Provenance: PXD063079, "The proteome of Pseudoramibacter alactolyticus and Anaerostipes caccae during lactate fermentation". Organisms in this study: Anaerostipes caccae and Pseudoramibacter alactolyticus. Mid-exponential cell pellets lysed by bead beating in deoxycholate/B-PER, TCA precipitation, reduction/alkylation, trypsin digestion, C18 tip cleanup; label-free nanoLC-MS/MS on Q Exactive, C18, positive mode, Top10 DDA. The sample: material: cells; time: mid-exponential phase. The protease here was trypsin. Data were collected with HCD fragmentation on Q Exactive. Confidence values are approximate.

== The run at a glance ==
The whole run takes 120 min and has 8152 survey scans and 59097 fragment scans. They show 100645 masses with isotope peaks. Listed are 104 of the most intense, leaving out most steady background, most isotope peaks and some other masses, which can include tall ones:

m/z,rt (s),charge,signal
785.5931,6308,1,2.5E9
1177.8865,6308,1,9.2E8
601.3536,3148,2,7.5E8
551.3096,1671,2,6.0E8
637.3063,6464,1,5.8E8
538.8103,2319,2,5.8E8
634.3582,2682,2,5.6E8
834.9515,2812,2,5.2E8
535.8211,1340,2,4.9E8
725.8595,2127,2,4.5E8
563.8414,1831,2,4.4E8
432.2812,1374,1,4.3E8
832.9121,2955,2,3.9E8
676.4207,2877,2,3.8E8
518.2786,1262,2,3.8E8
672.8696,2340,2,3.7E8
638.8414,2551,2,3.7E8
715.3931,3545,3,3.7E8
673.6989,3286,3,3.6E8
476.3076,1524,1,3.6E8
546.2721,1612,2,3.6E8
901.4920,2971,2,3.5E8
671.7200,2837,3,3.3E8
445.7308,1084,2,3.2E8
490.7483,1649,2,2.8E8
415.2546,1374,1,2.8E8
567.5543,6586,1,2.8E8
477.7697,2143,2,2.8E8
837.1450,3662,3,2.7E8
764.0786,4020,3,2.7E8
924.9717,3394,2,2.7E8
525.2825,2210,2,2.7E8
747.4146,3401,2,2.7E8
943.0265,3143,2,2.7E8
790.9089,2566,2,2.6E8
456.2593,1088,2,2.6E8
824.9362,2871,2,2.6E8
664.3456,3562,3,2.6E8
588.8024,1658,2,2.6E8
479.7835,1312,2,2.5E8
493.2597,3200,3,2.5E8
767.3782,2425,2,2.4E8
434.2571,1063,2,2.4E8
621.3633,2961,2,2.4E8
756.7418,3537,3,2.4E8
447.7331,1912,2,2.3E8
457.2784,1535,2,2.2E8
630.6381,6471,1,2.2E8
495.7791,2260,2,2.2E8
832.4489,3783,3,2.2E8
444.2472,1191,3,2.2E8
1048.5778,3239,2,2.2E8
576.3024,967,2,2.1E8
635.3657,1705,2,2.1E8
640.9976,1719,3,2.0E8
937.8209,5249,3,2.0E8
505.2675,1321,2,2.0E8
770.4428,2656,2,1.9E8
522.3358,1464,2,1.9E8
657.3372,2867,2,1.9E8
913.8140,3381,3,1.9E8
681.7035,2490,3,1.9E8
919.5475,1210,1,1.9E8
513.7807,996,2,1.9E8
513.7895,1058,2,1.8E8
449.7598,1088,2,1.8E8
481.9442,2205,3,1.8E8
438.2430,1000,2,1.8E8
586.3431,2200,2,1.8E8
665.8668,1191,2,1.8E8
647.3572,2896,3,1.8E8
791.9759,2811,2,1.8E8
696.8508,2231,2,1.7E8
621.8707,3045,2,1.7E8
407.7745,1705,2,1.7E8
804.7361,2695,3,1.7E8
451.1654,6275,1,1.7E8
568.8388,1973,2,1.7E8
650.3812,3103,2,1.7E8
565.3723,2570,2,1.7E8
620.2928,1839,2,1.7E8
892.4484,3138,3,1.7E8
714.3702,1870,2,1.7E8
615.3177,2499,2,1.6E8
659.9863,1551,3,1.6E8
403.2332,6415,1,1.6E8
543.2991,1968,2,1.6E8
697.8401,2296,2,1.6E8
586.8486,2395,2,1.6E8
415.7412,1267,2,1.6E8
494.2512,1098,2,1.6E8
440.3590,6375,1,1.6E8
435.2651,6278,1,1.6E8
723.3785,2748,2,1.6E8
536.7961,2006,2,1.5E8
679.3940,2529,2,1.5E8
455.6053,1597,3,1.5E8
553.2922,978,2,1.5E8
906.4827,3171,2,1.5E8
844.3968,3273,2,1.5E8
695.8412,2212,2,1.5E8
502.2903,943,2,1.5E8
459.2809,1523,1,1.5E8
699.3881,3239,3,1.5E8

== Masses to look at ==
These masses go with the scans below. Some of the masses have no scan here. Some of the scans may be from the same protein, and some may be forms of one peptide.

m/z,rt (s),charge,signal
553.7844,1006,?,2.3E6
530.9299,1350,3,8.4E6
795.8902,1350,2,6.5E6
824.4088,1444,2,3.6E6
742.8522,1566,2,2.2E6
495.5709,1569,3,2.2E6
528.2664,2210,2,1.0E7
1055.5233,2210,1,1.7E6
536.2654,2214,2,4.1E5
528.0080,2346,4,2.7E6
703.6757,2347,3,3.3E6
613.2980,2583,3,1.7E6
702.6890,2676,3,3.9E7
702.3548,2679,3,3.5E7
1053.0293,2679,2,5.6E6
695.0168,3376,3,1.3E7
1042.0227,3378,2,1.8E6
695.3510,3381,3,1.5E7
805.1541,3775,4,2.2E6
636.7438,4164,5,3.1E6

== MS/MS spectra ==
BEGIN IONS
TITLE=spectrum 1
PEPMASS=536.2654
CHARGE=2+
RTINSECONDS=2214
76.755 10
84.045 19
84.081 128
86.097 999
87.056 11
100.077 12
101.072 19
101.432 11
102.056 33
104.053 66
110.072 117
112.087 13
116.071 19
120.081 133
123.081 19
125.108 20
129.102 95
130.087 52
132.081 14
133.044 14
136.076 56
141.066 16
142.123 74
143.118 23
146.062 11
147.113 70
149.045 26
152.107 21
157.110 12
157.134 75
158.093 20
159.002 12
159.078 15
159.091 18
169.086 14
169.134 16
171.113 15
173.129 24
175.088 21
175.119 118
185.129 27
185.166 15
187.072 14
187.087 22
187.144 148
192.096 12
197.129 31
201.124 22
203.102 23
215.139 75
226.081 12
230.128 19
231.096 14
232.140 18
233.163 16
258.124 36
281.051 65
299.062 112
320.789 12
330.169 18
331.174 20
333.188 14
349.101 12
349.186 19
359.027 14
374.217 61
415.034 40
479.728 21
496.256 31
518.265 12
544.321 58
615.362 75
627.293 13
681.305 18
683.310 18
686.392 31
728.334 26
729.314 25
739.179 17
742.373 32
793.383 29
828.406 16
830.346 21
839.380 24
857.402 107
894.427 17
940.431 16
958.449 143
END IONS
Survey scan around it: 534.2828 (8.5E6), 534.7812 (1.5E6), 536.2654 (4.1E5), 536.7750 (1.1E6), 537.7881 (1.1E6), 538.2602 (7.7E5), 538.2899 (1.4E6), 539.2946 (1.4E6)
Peak labels: 147.113 [y1 +K], 333.188 [y2 +W], 627.293 [y4 +M(ox)F], 728.334 [y5 +T], 857.402 [y6 +E], 958.449 [y7 +T], 479.728 [y7²⁺], 215.139 [b2 +LT], 129.102 [y1-H2O], 130.087 [y1-NH3], 839.380 [y6-H2O], 940.431 [y7-H2O], 197.129 [b2-H2O], 187.144 [a2], 203.102 [internal TE-CO], 231.096 [internal TE], 84.045 [immonium E-H2O], 84.081 [immonium K-NH3], 86.097 [immonium L/I], 102.056 [immonium E], 104.053 [immonium M], 120.081 [immonium F], 159.091 [immonium W]
Peptide call: LTETM(ox)FWK
Confidence in the match: 85%
Competing matches: LTETMFW(ox)K, probability 15%
From: PHP domain protein (ANACAC_02841, B0MH79, Anaerostipes caccae)

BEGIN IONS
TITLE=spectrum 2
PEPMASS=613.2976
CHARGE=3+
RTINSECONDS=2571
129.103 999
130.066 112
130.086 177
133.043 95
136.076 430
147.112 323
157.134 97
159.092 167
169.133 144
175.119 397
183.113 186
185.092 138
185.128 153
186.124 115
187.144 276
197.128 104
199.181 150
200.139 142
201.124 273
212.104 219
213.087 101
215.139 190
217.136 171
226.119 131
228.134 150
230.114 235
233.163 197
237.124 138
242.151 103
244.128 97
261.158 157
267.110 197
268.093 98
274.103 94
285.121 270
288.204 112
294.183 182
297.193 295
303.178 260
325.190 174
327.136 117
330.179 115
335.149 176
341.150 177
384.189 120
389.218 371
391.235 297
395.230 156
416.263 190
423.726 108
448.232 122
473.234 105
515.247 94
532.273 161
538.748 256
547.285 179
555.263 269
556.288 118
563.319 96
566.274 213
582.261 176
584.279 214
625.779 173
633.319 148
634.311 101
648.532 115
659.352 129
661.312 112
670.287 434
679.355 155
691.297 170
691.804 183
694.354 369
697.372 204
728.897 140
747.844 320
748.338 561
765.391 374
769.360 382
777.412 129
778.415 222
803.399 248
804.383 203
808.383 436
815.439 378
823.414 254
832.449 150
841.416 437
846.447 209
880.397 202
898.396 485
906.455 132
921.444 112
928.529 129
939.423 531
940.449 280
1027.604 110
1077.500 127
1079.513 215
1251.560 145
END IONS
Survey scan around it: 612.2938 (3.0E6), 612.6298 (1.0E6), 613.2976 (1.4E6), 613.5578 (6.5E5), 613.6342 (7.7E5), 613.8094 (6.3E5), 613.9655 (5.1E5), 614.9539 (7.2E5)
Peak labels: 147.112 [y1 +K], 294.183 [y2 +F], 395.230 [y3 +T], 555.263 [y4 +C(cam)], 670.287 [y5 +D], 769.360 [y6 +V], 898.396 [y7 +E], 584.279 [b5], 697.372 [b6 +I], 841.416 [b8 +SG], 129.103 [y1-H2O], 130.086 [y1-NH3], 327.136 [y5-NH3²⁺], 880.397 [y7-H2O], 566.274 [b5-H2O], 679.355 [b6-H2O], 823.414 [b8-H2O], 633.319 [b12-H2O²⁺], 556.288 [a5], 226.119 [internal SGV-H2O], 244.128 [internal SGV], 133.043 [immonium C(cam)]
Peptide call: EGIHFISGVEVDC(cam)TFK
Confidence in the match: 99%
Competing matches: none
From: PHP domain protein (ANACAC_02841, B0MH79, Anaerostipes caccae)
Further peaks fit a co-eluting peptide: GATILMSSHMFEEVER (3+), giving 175.119 [y1], 230.114 [b3], 532.273 [y4], 661.312 [y5], 808.383 [y6], 939.423 [y7]

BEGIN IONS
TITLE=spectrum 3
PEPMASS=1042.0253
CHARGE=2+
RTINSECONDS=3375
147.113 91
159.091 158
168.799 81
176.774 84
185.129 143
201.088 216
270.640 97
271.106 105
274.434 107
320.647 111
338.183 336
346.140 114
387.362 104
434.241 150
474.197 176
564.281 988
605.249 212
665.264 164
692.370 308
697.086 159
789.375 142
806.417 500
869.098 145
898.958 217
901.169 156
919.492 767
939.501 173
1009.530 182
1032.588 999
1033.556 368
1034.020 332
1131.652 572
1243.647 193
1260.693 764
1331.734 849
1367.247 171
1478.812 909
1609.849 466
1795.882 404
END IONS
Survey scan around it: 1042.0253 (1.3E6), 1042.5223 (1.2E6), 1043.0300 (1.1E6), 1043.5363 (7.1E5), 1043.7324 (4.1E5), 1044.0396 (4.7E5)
Peak labels: 338.183 [y2 +YR], 564.281 [y4 +PE], 692.370 [y5 +K], 806.417 [y6 +N], 919.492 [y7 +L], 1032.588 [y8 +L], 1131.652 [y9 +V], 1260.693 [y10 +E], 1331.734 [y11 +A], 1478.812 [y12 +F], 1609.849 [y13 +M], 1795.882 [y15 +GE], 474.197 [b4], 605.249 [b5 +M], 789.375 [y6-NH3], 1243.647 [y10-NH3], 201.088 [internal AE], 159.091 [immonium W]
Peptide call: WTGEMFAEVLLNKPEYR
Confidence in the match: 99%
Competing matches: none
From: PHP domain protein (ANACAC_02841, B0MH79, Anaerostipes caccae)

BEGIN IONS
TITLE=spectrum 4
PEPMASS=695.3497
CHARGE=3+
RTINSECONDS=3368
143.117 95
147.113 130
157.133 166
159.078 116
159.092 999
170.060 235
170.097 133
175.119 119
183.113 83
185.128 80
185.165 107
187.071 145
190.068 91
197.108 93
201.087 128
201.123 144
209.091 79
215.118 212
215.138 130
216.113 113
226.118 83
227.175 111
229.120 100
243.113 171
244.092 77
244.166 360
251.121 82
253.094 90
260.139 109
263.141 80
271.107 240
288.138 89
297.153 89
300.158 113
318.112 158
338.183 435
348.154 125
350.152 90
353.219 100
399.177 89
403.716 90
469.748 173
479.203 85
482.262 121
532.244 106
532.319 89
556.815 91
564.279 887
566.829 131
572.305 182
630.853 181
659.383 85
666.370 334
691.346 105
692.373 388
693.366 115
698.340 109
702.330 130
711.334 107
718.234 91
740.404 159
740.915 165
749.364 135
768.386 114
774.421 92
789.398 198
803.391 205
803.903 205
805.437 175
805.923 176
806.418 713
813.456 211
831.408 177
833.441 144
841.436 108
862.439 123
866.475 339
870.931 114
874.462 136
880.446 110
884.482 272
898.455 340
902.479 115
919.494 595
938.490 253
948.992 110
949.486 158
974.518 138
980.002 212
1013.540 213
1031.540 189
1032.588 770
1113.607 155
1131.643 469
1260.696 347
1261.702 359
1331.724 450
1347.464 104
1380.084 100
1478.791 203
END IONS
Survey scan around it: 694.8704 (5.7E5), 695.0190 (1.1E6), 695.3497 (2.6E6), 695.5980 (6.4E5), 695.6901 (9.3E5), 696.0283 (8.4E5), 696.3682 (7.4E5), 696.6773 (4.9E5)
Peak labels: 175.119 [y1 +R], 338.183 [y2 +Y], 564.279 [y4 +PE], 692.373 [y5 +K], 806.418 [y6 +N], 403.716 [y6²⁺], 919.494 [y7 +L], 1032.588 [y8 +L], 1131.643 [y9 +V], 1260.696 [y10 +E], 630.853 [y10²⁺], 1331.724 [y11 +A], 666.370 [y11²⁺], 1478.791 [y12 +F], 805.437 [y13²⁺ +M], 898.455 [y15²⁺ +GE], 948.992 [y16²⁺ +T], 288.138 [b2 +WT], 789.398 [y6-NH3], 902.479 [y7-NH3], 260.139 [a2], 159.078 [internal TG], 187.071 [internal GE], 201.087 [internal AE], 201.123 [internal EV-CO], 227.175 [internal LL], 229.120 [internal EV], 300.158 [internal AEV], 318.112 [internal GEM], 348.154 [internal FAE], 350.152 [internal MFA], 159.092 [immonium W], 949.486 [y16²⁺ M+1], 1261.702 [y10 M+1]
Peptide call: WTGEMFAEVLLNKPEYR via the M+1 peak
Confidence in the match: 99%
Competing matches: none
From: PHP domain protein (ANACAC_02841, B0MH79, Anaerostipes caccae)

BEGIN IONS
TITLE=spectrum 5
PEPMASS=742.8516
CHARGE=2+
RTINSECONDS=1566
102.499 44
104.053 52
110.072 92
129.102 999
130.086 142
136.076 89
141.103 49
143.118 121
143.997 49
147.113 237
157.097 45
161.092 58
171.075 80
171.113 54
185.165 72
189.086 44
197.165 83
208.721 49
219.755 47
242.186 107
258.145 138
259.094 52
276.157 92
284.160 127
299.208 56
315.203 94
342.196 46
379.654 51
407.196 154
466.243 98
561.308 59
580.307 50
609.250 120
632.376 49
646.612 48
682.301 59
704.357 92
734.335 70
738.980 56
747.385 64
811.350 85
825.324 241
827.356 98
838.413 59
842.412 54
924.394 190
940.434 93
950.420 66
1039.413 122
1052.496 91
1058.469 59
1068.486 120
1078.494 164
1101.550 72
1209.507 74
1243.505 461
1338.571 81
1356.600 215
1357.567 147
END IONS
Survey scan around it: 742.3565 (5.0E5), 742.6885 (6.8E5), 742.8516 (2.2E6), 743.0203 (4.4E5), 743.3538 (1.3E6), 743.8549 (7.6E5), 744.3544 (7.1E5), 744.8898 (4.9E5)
Peak labels: 147.113 [y1 +K], 276.157 [y2 +E], 407.196 [y3 +M], 609.250 [y5 +SD], 825.324 [y7 +SE], 924.394 [y8 +V], 1039.413 [y9 +D], 1243.505 [y11 +GF], 1356.600 [y12 +L], 242.186 [b2 +KL], 299.208 [b3 +G], 561.308 [b5 +FD], 1078.494 [b10], 1338.571 [b12 +ME], 129.102 [y1-H2O], 130.086 [y1-NH3], 258.145 [y2-H2O], 734.335 [precursor-NH3²⁺], 143.118 [internal LG-CO], 171.113 [internal LG], 104.053 [immonium M]
Peptide call: KLGFDVSESDMEK
Confidence in the match: 99%
Competing matches: none
From: PHP domain protein (ANACAC_02841, B0MH79, Anaerostipes caccae)

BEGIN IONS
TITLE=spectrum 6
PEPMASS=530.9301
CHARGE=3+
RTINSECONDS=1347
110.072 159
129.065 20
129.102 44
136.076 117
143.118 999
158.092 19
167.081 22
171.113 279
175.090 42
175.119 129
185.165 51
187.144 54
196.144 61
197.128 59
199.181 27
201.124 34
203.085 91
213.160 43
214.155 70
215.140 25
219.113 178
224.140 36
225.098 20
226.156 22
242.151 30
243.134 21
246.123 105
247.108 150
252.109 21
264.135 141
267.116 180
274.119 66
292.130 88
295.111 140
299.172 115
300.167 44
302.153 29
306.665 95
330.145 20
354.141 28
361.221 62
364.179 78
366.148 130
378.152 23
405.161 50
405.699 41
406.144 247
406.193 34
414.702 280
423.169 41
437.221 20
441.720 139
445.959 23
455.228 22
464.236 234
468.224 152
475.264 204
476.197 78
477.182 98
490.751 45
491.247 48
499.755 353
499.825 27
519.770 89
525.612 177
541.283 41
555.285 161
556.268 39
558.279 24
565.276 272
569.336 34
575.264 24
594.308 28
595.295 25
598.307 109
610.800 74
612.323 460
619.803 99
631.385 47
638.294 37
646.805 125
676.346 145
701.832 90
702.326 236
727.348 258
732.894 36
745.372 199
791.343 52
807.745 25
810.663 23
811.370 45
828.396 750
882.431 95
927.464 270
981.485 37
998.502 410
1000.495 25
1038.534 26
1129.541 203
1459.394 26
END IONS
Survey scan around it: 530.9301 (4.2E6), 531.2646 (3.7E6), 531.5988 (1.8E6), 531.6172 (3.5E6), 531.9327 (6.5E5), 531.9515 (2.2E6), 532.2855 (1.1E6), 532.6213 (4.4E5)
Peak labels: 175.119 [y1 +R], 361.221 [y3 +SV], 475.264 [y4 +N], 612.323 [y5 +H], 306.665 [y5²⁺], 727.348 [y6 +D], 364.179 [y6²⁺], 828.396 [y7 +T], 414.702 [y7²⁺], 927.464 [y8 +V], 464.236 [y8²⁺], 998.502 [y9 +A], 499.755 [y9²⁺], 1129.541 [y10 +M], 565.276 [y10²⁺], 646.805 [y11²⁺ +Y], 171.113 [b2 +GI], 299.172 [b3 +Q], 158.092 [y1-NH3], 594.308 [y5-H2O], 595.295 [y5-NH3], 811.370 [y7-NH3], 405.699 [y7-H2O²⁺], 406.193 [y7-NH3²⁺], 455.228 [y8-H2O²⁺], 981.485 [y9-NH3], 490.751 [y9-H2O²⁺], 556.268 [y10-H2O²⁺], 638.294 [y11-NH3²⁺], 701.832 [y12-H2O²⁺], 702.326 [y12-NH3²⁺], 575.264 [b5-H2O], 745.372 [b7-H2O], 143.118 [a2], 175.090 [internal MA-CO], 201.124 [internal VT], 203.085 [internal MA], 214.155 [internal IQ-CO], 242.151 [internal IQ], 252.109 [internal HN], 264.135 [internal QY-CO], 267.116 [internal YM-CO], 292.130 [internal QY], 295.111 [internal YM], 302.153 [internal MAV], 354.141 [internal TDH], 366.148 [internal YMA], 423.169 [internal QYM], 110.072 [immonium H], 136.076 [immonium Y]
Peptide call: GIQYMAVTDHNSVR
Confidence in the match: 99%
Competing matches: none
From: PHP domain protein (ANACAC_02841, B0MH79, Anaerostipes caccae)

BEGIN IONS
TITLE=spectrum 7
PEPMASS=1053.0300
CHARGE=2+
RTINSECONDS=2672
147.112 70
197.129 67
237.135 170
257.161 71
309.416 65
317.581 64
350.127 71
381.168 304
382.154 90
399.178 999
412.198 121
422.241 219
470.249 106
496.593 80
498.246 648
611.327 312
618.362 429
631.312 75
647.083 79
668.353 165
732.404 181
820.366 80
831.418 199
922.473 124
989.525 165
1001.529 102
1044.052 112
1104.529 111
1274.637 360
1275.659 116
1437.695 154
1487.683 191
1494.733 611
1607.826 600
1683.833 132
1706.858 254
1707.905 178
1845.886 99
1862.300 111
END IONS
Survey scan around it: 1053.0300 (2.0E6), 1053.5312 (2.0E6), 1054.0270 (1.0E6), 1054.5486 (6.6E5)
Peak labels: 147.112 [y1 +K], 422.241 [y3 +FQ], 618.362 [y5 +PV], 732.404 [y6 +N], 1104.529 [y9 +DEQ], 1274.637 [y11 +GI], 1437.695 [y12 +Y], 1494.733 [y13 +G], 1607.826 [y14 +L], 1706.858 [y15 +V], 922.473 [y16²⁺ +H], 399.178 [b3 +NFH], 498.246 [b4 +V], 611.327 [b5 +L], 668.353 [b6 +G], 831.418 [b7 +Y], 1001.529 [b9 +GI], 1487.683 [b13], 1683.833 [b15 +PV], 257.161 [y2-H2O], 381.168 [b3-H2O], 382.154 [b3-NH3], 470.249 [a4], 197.129 [internal PV], 237.135 [internal HV]
Peptide call: NFHVLGYGIDEQNPVFQK
Confidence in the match: 99%
Competing matches: none
From: PHP domain protein (ANACAC_02841, B0MH79, Anaerostipes caccae)

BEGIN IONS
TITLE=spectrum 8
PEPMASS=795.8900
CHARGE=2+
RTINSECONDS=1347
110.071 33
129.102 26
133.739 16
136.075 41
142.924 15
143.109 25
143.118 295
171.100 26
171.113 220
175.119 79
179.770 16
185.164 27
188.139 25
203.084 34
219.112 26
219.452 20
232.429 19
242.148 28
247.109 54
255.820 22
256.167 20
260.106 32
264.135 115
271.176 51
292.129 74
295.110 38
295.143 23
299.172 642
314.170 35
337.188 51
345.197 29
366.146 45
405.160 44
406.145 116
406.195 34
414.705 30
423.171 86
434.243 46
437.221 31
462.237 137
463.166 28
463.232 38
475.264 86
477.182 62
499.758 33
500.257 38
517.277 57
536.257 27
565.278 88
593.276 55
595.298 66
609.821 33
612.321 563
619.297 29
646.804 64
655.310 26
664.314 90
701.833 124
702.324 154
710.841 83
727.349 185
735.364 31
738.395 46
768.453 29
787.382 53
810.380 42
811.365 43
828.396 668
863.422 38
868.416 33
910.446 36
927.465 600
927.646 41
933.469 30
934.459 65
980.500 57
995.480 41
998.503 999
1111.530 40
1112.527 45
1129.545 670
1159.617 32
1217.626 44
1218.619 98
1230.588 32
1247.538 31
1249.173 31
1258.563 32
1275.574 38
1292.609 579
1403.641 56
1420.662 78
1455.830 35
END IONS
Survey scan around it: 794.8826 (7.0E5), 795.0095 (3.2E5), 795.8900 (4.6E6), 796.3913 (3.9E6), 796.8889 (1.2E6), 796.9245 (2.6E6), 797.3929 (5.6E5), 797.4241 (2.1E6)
Same neutral mass as scan 6, in a different charge state and at about the same time. Shared peaks include scan 6's y7, y7²⁺, y8, y9, y9²⁺, y10, y10²⁺ and y11²⁺.
Peak labels: 175.119 [y1 +R], 475.264 [y4 +NSV], 612.321 [y5 +H], 727.349 [y6 +D], 828.396 [y7 +T], 414.705 [y7²⁺], 927.465 [y8 +V], 998.503 [y9 +A], 499.758 [y9²⁺], 1129.545 [y10 +M], 565.278 [y10²⁺], 1292.609 [y11 +Y], 646.804 [y11²⁺], 1420.662 [y12 +Q], 710.841 [y12²⁺], 171.113 [b2 +GI], 299.172 [b3 +Q], 462.237 [b4 +Y], 593.276 [b5 +M], 664.314 [b6 +A], 595.298 [y5-NH3], 810.380 [y7-H2O], 811.365 [y7-NH3], 910.446 [y8-NH3], 980.500 [y9-H2O], 1111.530 [y10-H2O], 1112.527 [y10-NH3], 1275.574 [y11-NH3], 1403.641 [y12-NH3], 701.833 [y12-H2O²⁺], 702.324 [y12-NH3²⁺], 143.118 [a2], 271.176 [a3], 434.243 [a4], 787.382 [precursor-NH3²⁺], 203.084 [internal MA], 242.148 [internal IQ], 264.135 [internal QY-CO], 292.129 [internal QY], 295.110 [internal YM], 366.146 [internal YMA], 423.171 [internal QYM], 536.257 [internal IQYM], 110.071 [immonium H], 136.075 [immonium Y], 500.257 [y9²⁺ M+1]
Peptide call: GIQYMAVTDHNSVR
Confidence in the match: 99%
Competing matches: none
From: PHP domain protein (ANACAC_02841, B0MH79, Anaerostipes caccae)

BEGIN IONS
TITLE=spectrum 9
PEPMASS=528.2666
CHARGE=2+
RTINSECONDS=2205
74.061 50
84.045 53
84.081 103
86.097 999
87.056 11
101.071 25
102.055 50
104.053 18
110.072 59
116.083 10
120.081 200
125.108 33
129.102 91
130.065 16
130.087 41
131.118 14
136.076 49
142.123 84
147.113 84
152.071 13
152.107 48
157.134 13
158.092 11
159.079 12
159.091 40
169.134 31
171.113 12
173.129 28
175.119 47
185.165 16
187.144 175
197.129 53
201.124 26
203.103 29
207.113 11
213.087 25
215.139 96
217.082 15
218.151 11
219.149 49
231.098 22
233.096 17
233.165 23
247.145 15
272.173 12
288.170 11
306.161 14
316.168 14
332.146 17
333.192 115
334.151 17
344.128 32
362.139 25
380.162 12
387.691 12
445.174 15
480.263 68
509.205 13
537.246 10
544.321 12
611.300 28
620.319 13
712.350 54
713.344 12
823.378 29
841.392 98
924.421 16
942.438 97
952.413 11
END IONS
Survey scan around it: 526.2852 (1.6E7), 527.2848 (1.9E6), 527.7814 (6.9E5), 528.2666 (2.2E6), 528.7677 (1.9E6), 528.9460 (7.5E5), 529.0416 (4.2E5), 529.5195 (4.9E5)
Against scan 1, this peptide measures about 16.00 Da lighter. Recurring here: scan 1's b2, y1 and y2. Shifted by that mass: that scan's y4 to 611.300, y5 to 712.350, y6 to 841.392, y7 to 942.438.
Peak labels: 147.113 [y1 +K], 333.192 [y2 +W], 480.263 [y3 +F], 611.300 [y4 +M], 712.350 [y5 +T], 841.392 [y6 +E], 942.438 [y7 +T], 215.139 [b2 +LT], 129.102 [y1-H2O], 130.087 [y1-NH3], 316.168 [y2-NH3], 823.378 [y6-H2O], 924.421 [y7-H2O], 197.129 [b2-H2O], 187.144 [a2], 203.103 [internal TE-CO], 213.087 [internal TE-H2O], 231.098 [internal TE], 233.096 [internal TM], 332.146 [internal TET], 344.128 [internal ETM-H2O], 362.139 [internal ETM], 380.162 [internal TMF], 509.205 [internal ETMF], 74.061 [immonium T], 84.045 [immonium E-H2O], 84.081 [immonium K-NH3], 86.097 [immonium L/I], 102.055 [immonium E], 104.053 [immonium M], 120.081 [immonium F], 159.091 [immonium W]
Peptide call: LTETMFWK
Confidence in the match: 99%
Competing matches: none
From: PHP domain protein (ANACAC_02841, B0MH79, Anaerostipes caccae)

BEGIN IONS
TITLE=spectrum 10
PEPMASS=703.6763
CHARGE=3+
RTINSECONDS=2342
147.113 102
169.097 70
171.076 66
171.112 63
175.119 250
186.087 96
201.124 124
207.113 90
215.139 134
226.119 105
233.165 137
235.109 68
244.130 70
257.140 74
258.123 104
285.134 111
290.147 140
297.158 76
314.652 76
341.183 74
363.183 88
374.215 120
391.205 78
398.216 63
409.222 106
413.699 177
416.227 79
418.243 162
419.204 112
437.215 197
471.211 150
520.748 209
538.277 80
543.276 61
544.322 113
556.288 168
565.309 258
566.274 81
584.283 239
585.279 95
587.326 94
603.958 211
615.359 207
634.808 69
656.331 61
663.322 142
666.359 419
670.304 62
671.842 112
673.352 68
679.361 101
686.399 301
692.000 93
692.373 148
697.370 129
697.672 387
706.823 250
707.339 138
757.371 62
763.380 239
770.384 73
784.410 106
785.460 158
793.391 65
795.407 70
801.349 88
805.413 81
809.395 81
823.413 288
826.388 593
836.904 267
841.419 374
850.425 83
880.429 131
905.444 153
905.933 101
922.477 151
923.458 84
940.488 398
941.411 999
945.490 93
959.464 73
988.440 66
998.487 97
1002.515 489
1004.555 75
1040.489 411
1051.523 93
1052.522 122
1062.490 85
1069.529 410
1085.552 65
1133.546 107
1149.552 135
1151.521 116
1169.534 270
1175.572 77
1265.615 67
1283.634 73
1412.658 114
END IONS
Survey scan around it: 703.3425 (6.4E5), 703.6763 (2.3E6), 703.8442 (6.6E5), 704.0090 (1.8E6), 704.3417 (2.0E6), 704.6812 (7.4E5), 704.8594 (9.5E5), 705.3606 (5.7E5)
Relative to scan 2, the neutral mass is about 271.14 Da heavier. Recurring here: that scan's b5, b6 and b8. Moved by the same mass: that scan's y1 to 418.243 (y3 here), y2 to 565.309 (y4 here), y3 to 666.359 (y5 here), y4 to 826.388 (y6 here), y5 to 941.411 (y7 here).
Peak labels: 175.119 [y1 +R], 290.147 [y2 +D], 418.243 [y3 +K], 565.309 [y4 +F], 666.359 [y5 +T], 826.388 [y6 +C(cam)], 413.699 [y6²⁺], 941.411 [y7 +D], 471.211 [y7²⁺], 1040.489 [y8 +V], 520.748 [y8²⁺], 1169.534 [y9 +E], 634.808 [y10²⁺ +V], 663.322 [y11²⁺ +G], 1412.658 [y12 +S], 706.823 [y12²⁺], 763.380 [y13²⁺ +I], 836.904 [y14²⁺ +F], 905.444 [y15²⁺ +H], 603.958 [y15³⁺], 437.215 [b4], 584.283 [b5 +F], 697.370 [b6 +I], 784.410 [b7 +S], 841.419 [b8 +G], 940.488 [b9 +V], 1069.529 [b10 +E], 1283.634 [b12 +VD], 1151.521 [y9-H2O], 419.204 [b4-H2O], 566.274 [b5-H2O], 679.361 [b6-H2O], 823.413 [b8-H2O], 922.477 [b9-H2O], 1051.523 [b10-H2O], 1265.615 [b12-H2O], 409.222 [a4], 556.288 [a5], 697.672 [precursor-H2O³⁺], 171.112 [internal GI], 201.124 [internal IS], 244.130 [internal KD], 257.140 [internal HF-CO], 285.134 [internal HF], 1052.522 [b10-H2O M+1]
Peptide call: EGIHFISGVEVDC(cam)TFKDR
Confidence in the match: 99%
Competing matches: none
From: PHP domain protein (ANACAC_02841, B0MH79, Anaerostipes caccae)
Further peaks fit a co-eluting peptide: AWM(ox)GC(cam)VAAGIAQR (2+), giving 258.123 [b2], 374.215 [y3], 544.322 [y5], 615.359 [y6], 686.399 [y7], 1002.515 [y10], 1149.552 [y11]

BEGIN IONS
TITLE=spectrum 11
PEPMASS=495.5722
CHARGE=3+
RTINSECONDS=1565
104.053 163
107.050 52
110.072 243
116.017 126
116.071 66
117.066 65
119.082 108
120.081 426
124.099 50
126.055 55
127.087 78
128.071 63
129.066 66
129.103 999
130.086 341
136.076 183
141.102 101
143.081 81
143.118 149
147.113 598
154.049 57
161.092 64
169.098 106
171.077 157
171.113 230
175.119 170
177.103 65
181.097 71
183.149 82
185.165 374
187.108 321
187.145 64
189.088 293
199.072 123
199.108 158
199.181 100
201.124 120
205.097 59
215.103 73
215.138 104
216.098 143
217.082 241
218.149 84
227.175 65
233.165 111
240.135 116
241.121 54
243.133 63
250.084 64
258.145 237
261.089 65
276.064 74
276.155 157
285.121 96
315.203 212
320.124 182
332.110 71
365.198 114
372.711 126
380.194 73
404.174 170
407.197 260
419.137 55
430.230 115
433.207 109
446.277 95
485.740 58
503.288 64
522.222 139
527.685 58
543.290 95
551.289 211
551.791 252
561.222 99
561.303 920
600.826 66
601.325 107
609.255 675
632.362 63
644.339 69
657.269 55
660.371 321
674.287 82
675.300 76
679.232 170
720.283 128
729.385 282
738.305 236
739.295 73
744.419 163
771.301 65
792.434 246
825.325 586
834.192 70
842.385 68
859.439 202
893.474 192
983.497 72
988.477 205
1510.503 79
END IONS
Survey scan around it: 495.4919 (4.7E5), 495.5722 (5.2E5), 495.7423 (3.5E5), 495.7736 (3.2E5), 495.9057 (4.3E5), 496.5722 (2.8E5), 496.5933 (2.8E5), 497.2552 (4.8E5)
Same neutral mass as scan 5, at another charge and at about the same time. The peaks in common include that scan's b5, y1, y2, y3, y5 and y7.
Peak labels: 147.113 [y1 +K], 276.155 [y2 +E], 407.197 [y3 +M], 522.222 [y4 +D], 609.255 [y5 +S], 738.305 [y6 +E], 825.325 [y7 +S], 446.277 [b4], 561.303 [b5 +D], 660.371 [b6 +V], 129.103 [y1-H2O], 130.086 [y1-NH3], 258.145 [y2-H2O], 720.283 [y6-H2O], 141.102 [b3-H2O²⁺], 543.290 [b5-H2O], 729.385 [b7-H2O], 365.198 [b7-H2O²⁺], 320.124 [internal GFD], 332.110 [internal ESD], 433.207 [internal LGFD], 104.053 [immonium M], 120.081 [immonium F]
Peptide call: KLGFDVSESDMEK
Confidence in the match: 99%
Competing matches: none
From: PHP domain protein (ANACAC_02841, B0MH79, Anaerostipes caccae)

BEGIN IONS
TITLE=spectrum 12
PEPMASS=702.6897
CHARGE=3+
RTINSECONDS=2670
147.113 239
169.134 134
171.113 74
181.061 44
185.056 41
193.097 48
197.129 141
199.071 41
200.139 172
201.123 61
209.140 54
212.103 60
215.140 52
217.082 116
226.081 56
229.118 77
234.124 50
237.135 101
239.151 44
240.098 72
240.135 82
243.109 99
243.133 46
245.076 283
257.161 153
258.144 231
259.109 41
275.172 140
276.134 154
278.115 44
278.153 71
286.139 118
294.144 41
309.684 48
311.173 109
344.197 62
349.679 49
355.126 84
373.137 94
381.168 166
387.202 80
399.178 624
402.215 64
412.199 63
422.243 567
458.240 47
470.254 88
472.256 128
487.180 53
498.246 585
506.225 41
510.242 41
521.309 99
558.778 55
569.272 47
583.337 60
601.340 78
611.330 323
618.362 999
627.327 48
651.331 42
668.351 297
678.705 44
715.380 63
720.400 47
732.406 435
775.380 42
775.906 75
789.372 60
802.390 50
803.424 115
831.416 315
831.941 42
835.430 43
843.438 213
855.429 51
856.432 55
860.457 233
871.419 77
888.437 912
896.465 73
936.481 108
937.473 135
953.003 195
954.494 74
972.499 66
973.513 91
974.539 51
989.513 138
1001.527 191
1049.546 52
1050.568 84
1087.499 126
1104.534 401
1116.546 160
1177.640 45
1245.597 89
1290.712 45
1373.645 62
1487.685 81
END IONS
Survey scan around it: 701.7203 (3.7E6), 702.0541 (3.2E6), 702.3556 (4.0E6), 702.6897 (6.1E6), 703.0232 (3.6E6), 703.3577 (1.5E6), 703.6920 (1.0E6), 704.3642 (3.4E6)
Peak labels: 147.113 [y1 +K], 275.172 [y2 +Q], 422.243 [y3 +F], 521.309 [y4 +V], 618.362 [y5 +P], 309.684 [y5²⁺], 732.406 [y6 +N], 860.457 [y7 +Q], 989.513 [y8 +E], 1104.534 [y9 +D], 399.178 [b3 +NFH], 498.246 [b4 +V], 611.330 [b5 +L], 668.351 [b6 +G], 831.416 [b7 +Y], 888.437 [b8 +G], 1001.527 [b9 +I], 1116.546 [b10 +D], 558.778 [b10²⁺], 1245.597 [b11 +E], 1373.645 [b12 +Q], 1487.685 [b13 +N], 257.161 [y2-H2O], 258.144 [y2-NH3], 601.340 [y5-NH3], 715.380 [y6-NH3], 843.438 [y7-NH3], 1087.499 [y9-NH3], 381.168 [b3-H2O], 651.331 [b6-NH3], 234.124 [a2], 470.254 [a4], 583.337 [a5], 803.424 [a7], 169.134 [internal PV-CO], 171.113 [internal LG], 197.129 [internal PV], 201.123 [internal ID-CO], 209.140 [internal HV-CO], 212.103 [internal NP], 217.082 [internal DE-CO], 229.118 [internal ID], 237.135 [internal HV], 243.109 [internal QN], 245.076 [internal DE], 276.134 [internal FQ], 278.115 [internal GYG], 286.139 [internal GID], 311.173 [internal NPV], 344.197 [internal PVF], 355.126 [internal DEQ-H2O], 373.137 [internal DEQ], 458.240 [internal NPVF], 472.256 [internal PVFQ], 487.180 [internal DEQN]
Peptide call: NFHVLGYGIDEQNPVFQK via the M+1 peak
Confidence in the match: 99%
Competing matches: none
From: PHP domain protein (ANACAC_02841, B0MH79, Anaerostipes caccae)

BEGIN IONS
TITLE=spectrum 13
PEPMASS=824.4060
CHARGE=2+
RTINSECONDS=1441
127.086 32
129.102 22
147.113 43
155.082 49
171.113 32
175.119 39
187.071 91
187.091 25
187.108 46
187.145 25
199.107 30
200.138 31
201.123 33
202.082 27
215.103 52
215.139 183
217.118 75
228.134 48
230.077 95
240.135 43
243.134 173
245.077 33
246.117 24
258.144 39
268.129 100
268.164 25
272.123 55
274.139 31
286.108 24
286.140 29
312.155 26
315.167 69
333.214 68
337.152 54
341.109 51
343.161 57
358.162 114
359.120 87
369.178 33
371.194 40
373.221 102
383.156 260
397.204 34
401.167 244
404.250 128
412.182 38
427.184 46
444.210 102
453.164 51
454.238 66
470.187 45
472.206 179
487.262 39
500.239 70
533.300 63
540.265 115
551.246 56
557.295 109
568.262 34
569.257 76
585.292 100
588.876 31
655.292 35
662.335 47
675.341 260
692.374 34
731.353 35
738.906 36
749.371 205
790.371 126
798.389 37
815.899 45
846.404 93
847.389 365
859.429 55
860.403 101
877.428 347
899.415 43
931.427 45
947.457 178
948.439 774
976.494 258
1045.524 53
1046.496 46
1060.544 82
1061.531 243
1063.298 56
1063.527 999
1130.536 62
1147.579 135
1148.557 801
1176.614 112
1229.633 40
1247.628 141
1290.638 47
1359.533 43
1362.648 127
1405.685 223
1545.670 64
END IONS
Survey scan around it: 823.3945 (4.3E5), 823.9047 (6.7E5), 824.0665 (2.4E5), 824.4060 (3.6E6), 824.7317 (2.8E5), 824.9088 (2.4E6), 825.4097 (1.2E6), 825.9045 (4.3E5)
Peak labels: 147.113 [y1 +K], 333.214 [y3 +SV], 404.250 [y4 +A], 533.300 [y5 +E], 662.335 [y6 +E], 749.371 [y7 +S], 877.428 [y8 +Q], 976.494 [y9 +V], 1063.527 [y10 +S], 1176.614 [y11 +I], 1290.638 [y12 +N], 1405.685 [y13 +D], 243.134 [b2 +IE], 358.162 [b3 +D], 472.206 [b4 +N], 585.292 [b5 +I], 129.102 [y1-H2O], 731.353 [y7-H2O], 859.429 [y8-H2O], 860.403 [y8-NH3], 1045.524 [y10-H2O], 1046.496 [y10-NH3], 568.262 [b5-NH3], 655.292 [b6-NH3], 215.139 [a2], 444.210 [a4], 557.295 [a5], 815.899 [precursor-NH3²⁺], 240.135 [internal ASV-H2O], 258.144 [internal ASV], 315.167 [internal NIS], 341.109 [internal EDN-H2O], 343.161 [internal DNI], 359.120 [internal EDN]
Peptide call: IEDNISVQSEEASVK
Confidence in the match: 99%
Competing matches: none
From: PHP domain protein (ANACAC_02841, B0MH79, Anaerostipes caccae)

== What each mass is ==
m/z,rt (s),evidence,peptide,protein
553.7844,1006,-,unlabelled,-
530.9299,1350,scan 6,GIQYMAVTDHNSVR,PHP domain protein (B0MH79)
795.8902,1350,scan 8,GIQYMAVTDHNSVR,PHP domain protein (B0MH79)
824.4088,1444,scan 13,IEDNISVQSEEASVK,PHP domain protein (B0MH79)
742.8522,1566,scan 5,KLGFDVSESDMEK,PHP domain protein (B0MH79)
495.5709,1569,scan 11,KLGFDVSESDMEK,PHP domain protein (B0MH79)
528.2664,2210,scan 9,LTETMFWK,PHP domain protein (B0MH79)
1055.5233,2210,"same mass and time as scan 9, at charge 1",LTETMFWK,PHP domain protein (B0MH79)
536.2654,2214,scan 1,LTETM(ox)FWK (site uncertain),PHP domain protein (B0MH79)
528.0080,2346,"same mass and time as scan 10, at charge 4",EGIHFISGVEVDC(cam)TFKDR,PHP domain protein (B0MH79)
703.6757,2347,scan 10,EGIHFISGVEVDC(cam)TFKDR,PHP domain protein (B0MH79)
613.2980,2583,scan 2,EGIHFISGVEVDC(cam)TFK,PHP domain protein (B0MH79)
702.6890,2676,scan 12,NFHVLGYGIDEQNPVFQK via the M+1 peak,PHP domain protein (B0MH79)
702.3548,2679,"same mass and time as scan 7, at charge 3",NFHVLGYGIDEQNPVFQK,PHP domain protein (B0MH79)
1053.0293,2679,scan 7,NFHVLGYGIDEQNPVFQK,PHP domain protein (B0MH79)
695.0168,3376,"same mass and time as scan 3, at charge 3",WTGEMFAEVLLNKPEYR,PHP domain protein (B0MH79)
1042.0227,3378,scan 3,WTGEMFAEVLLNKPEYR,PHP domain protein (B0MH79)
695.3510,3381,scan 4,WTGEMFAEVLLNKPEYR via the M+1 peak,PHP domain protein (B0MH79)
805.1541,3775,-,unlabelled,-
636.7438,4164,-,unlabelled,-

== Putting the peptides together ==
- Scans 1, 2, 3, 4, 5, 6, 7, 8, 9, 10, 11, 12 and 13: 8 peptides of PHP domain protein (ANACAC_02841, B0MH79, Anaerostipes caccae). These scans cover residues 38-51, 63-113, 120-140 and 143-159 of its 304 residues.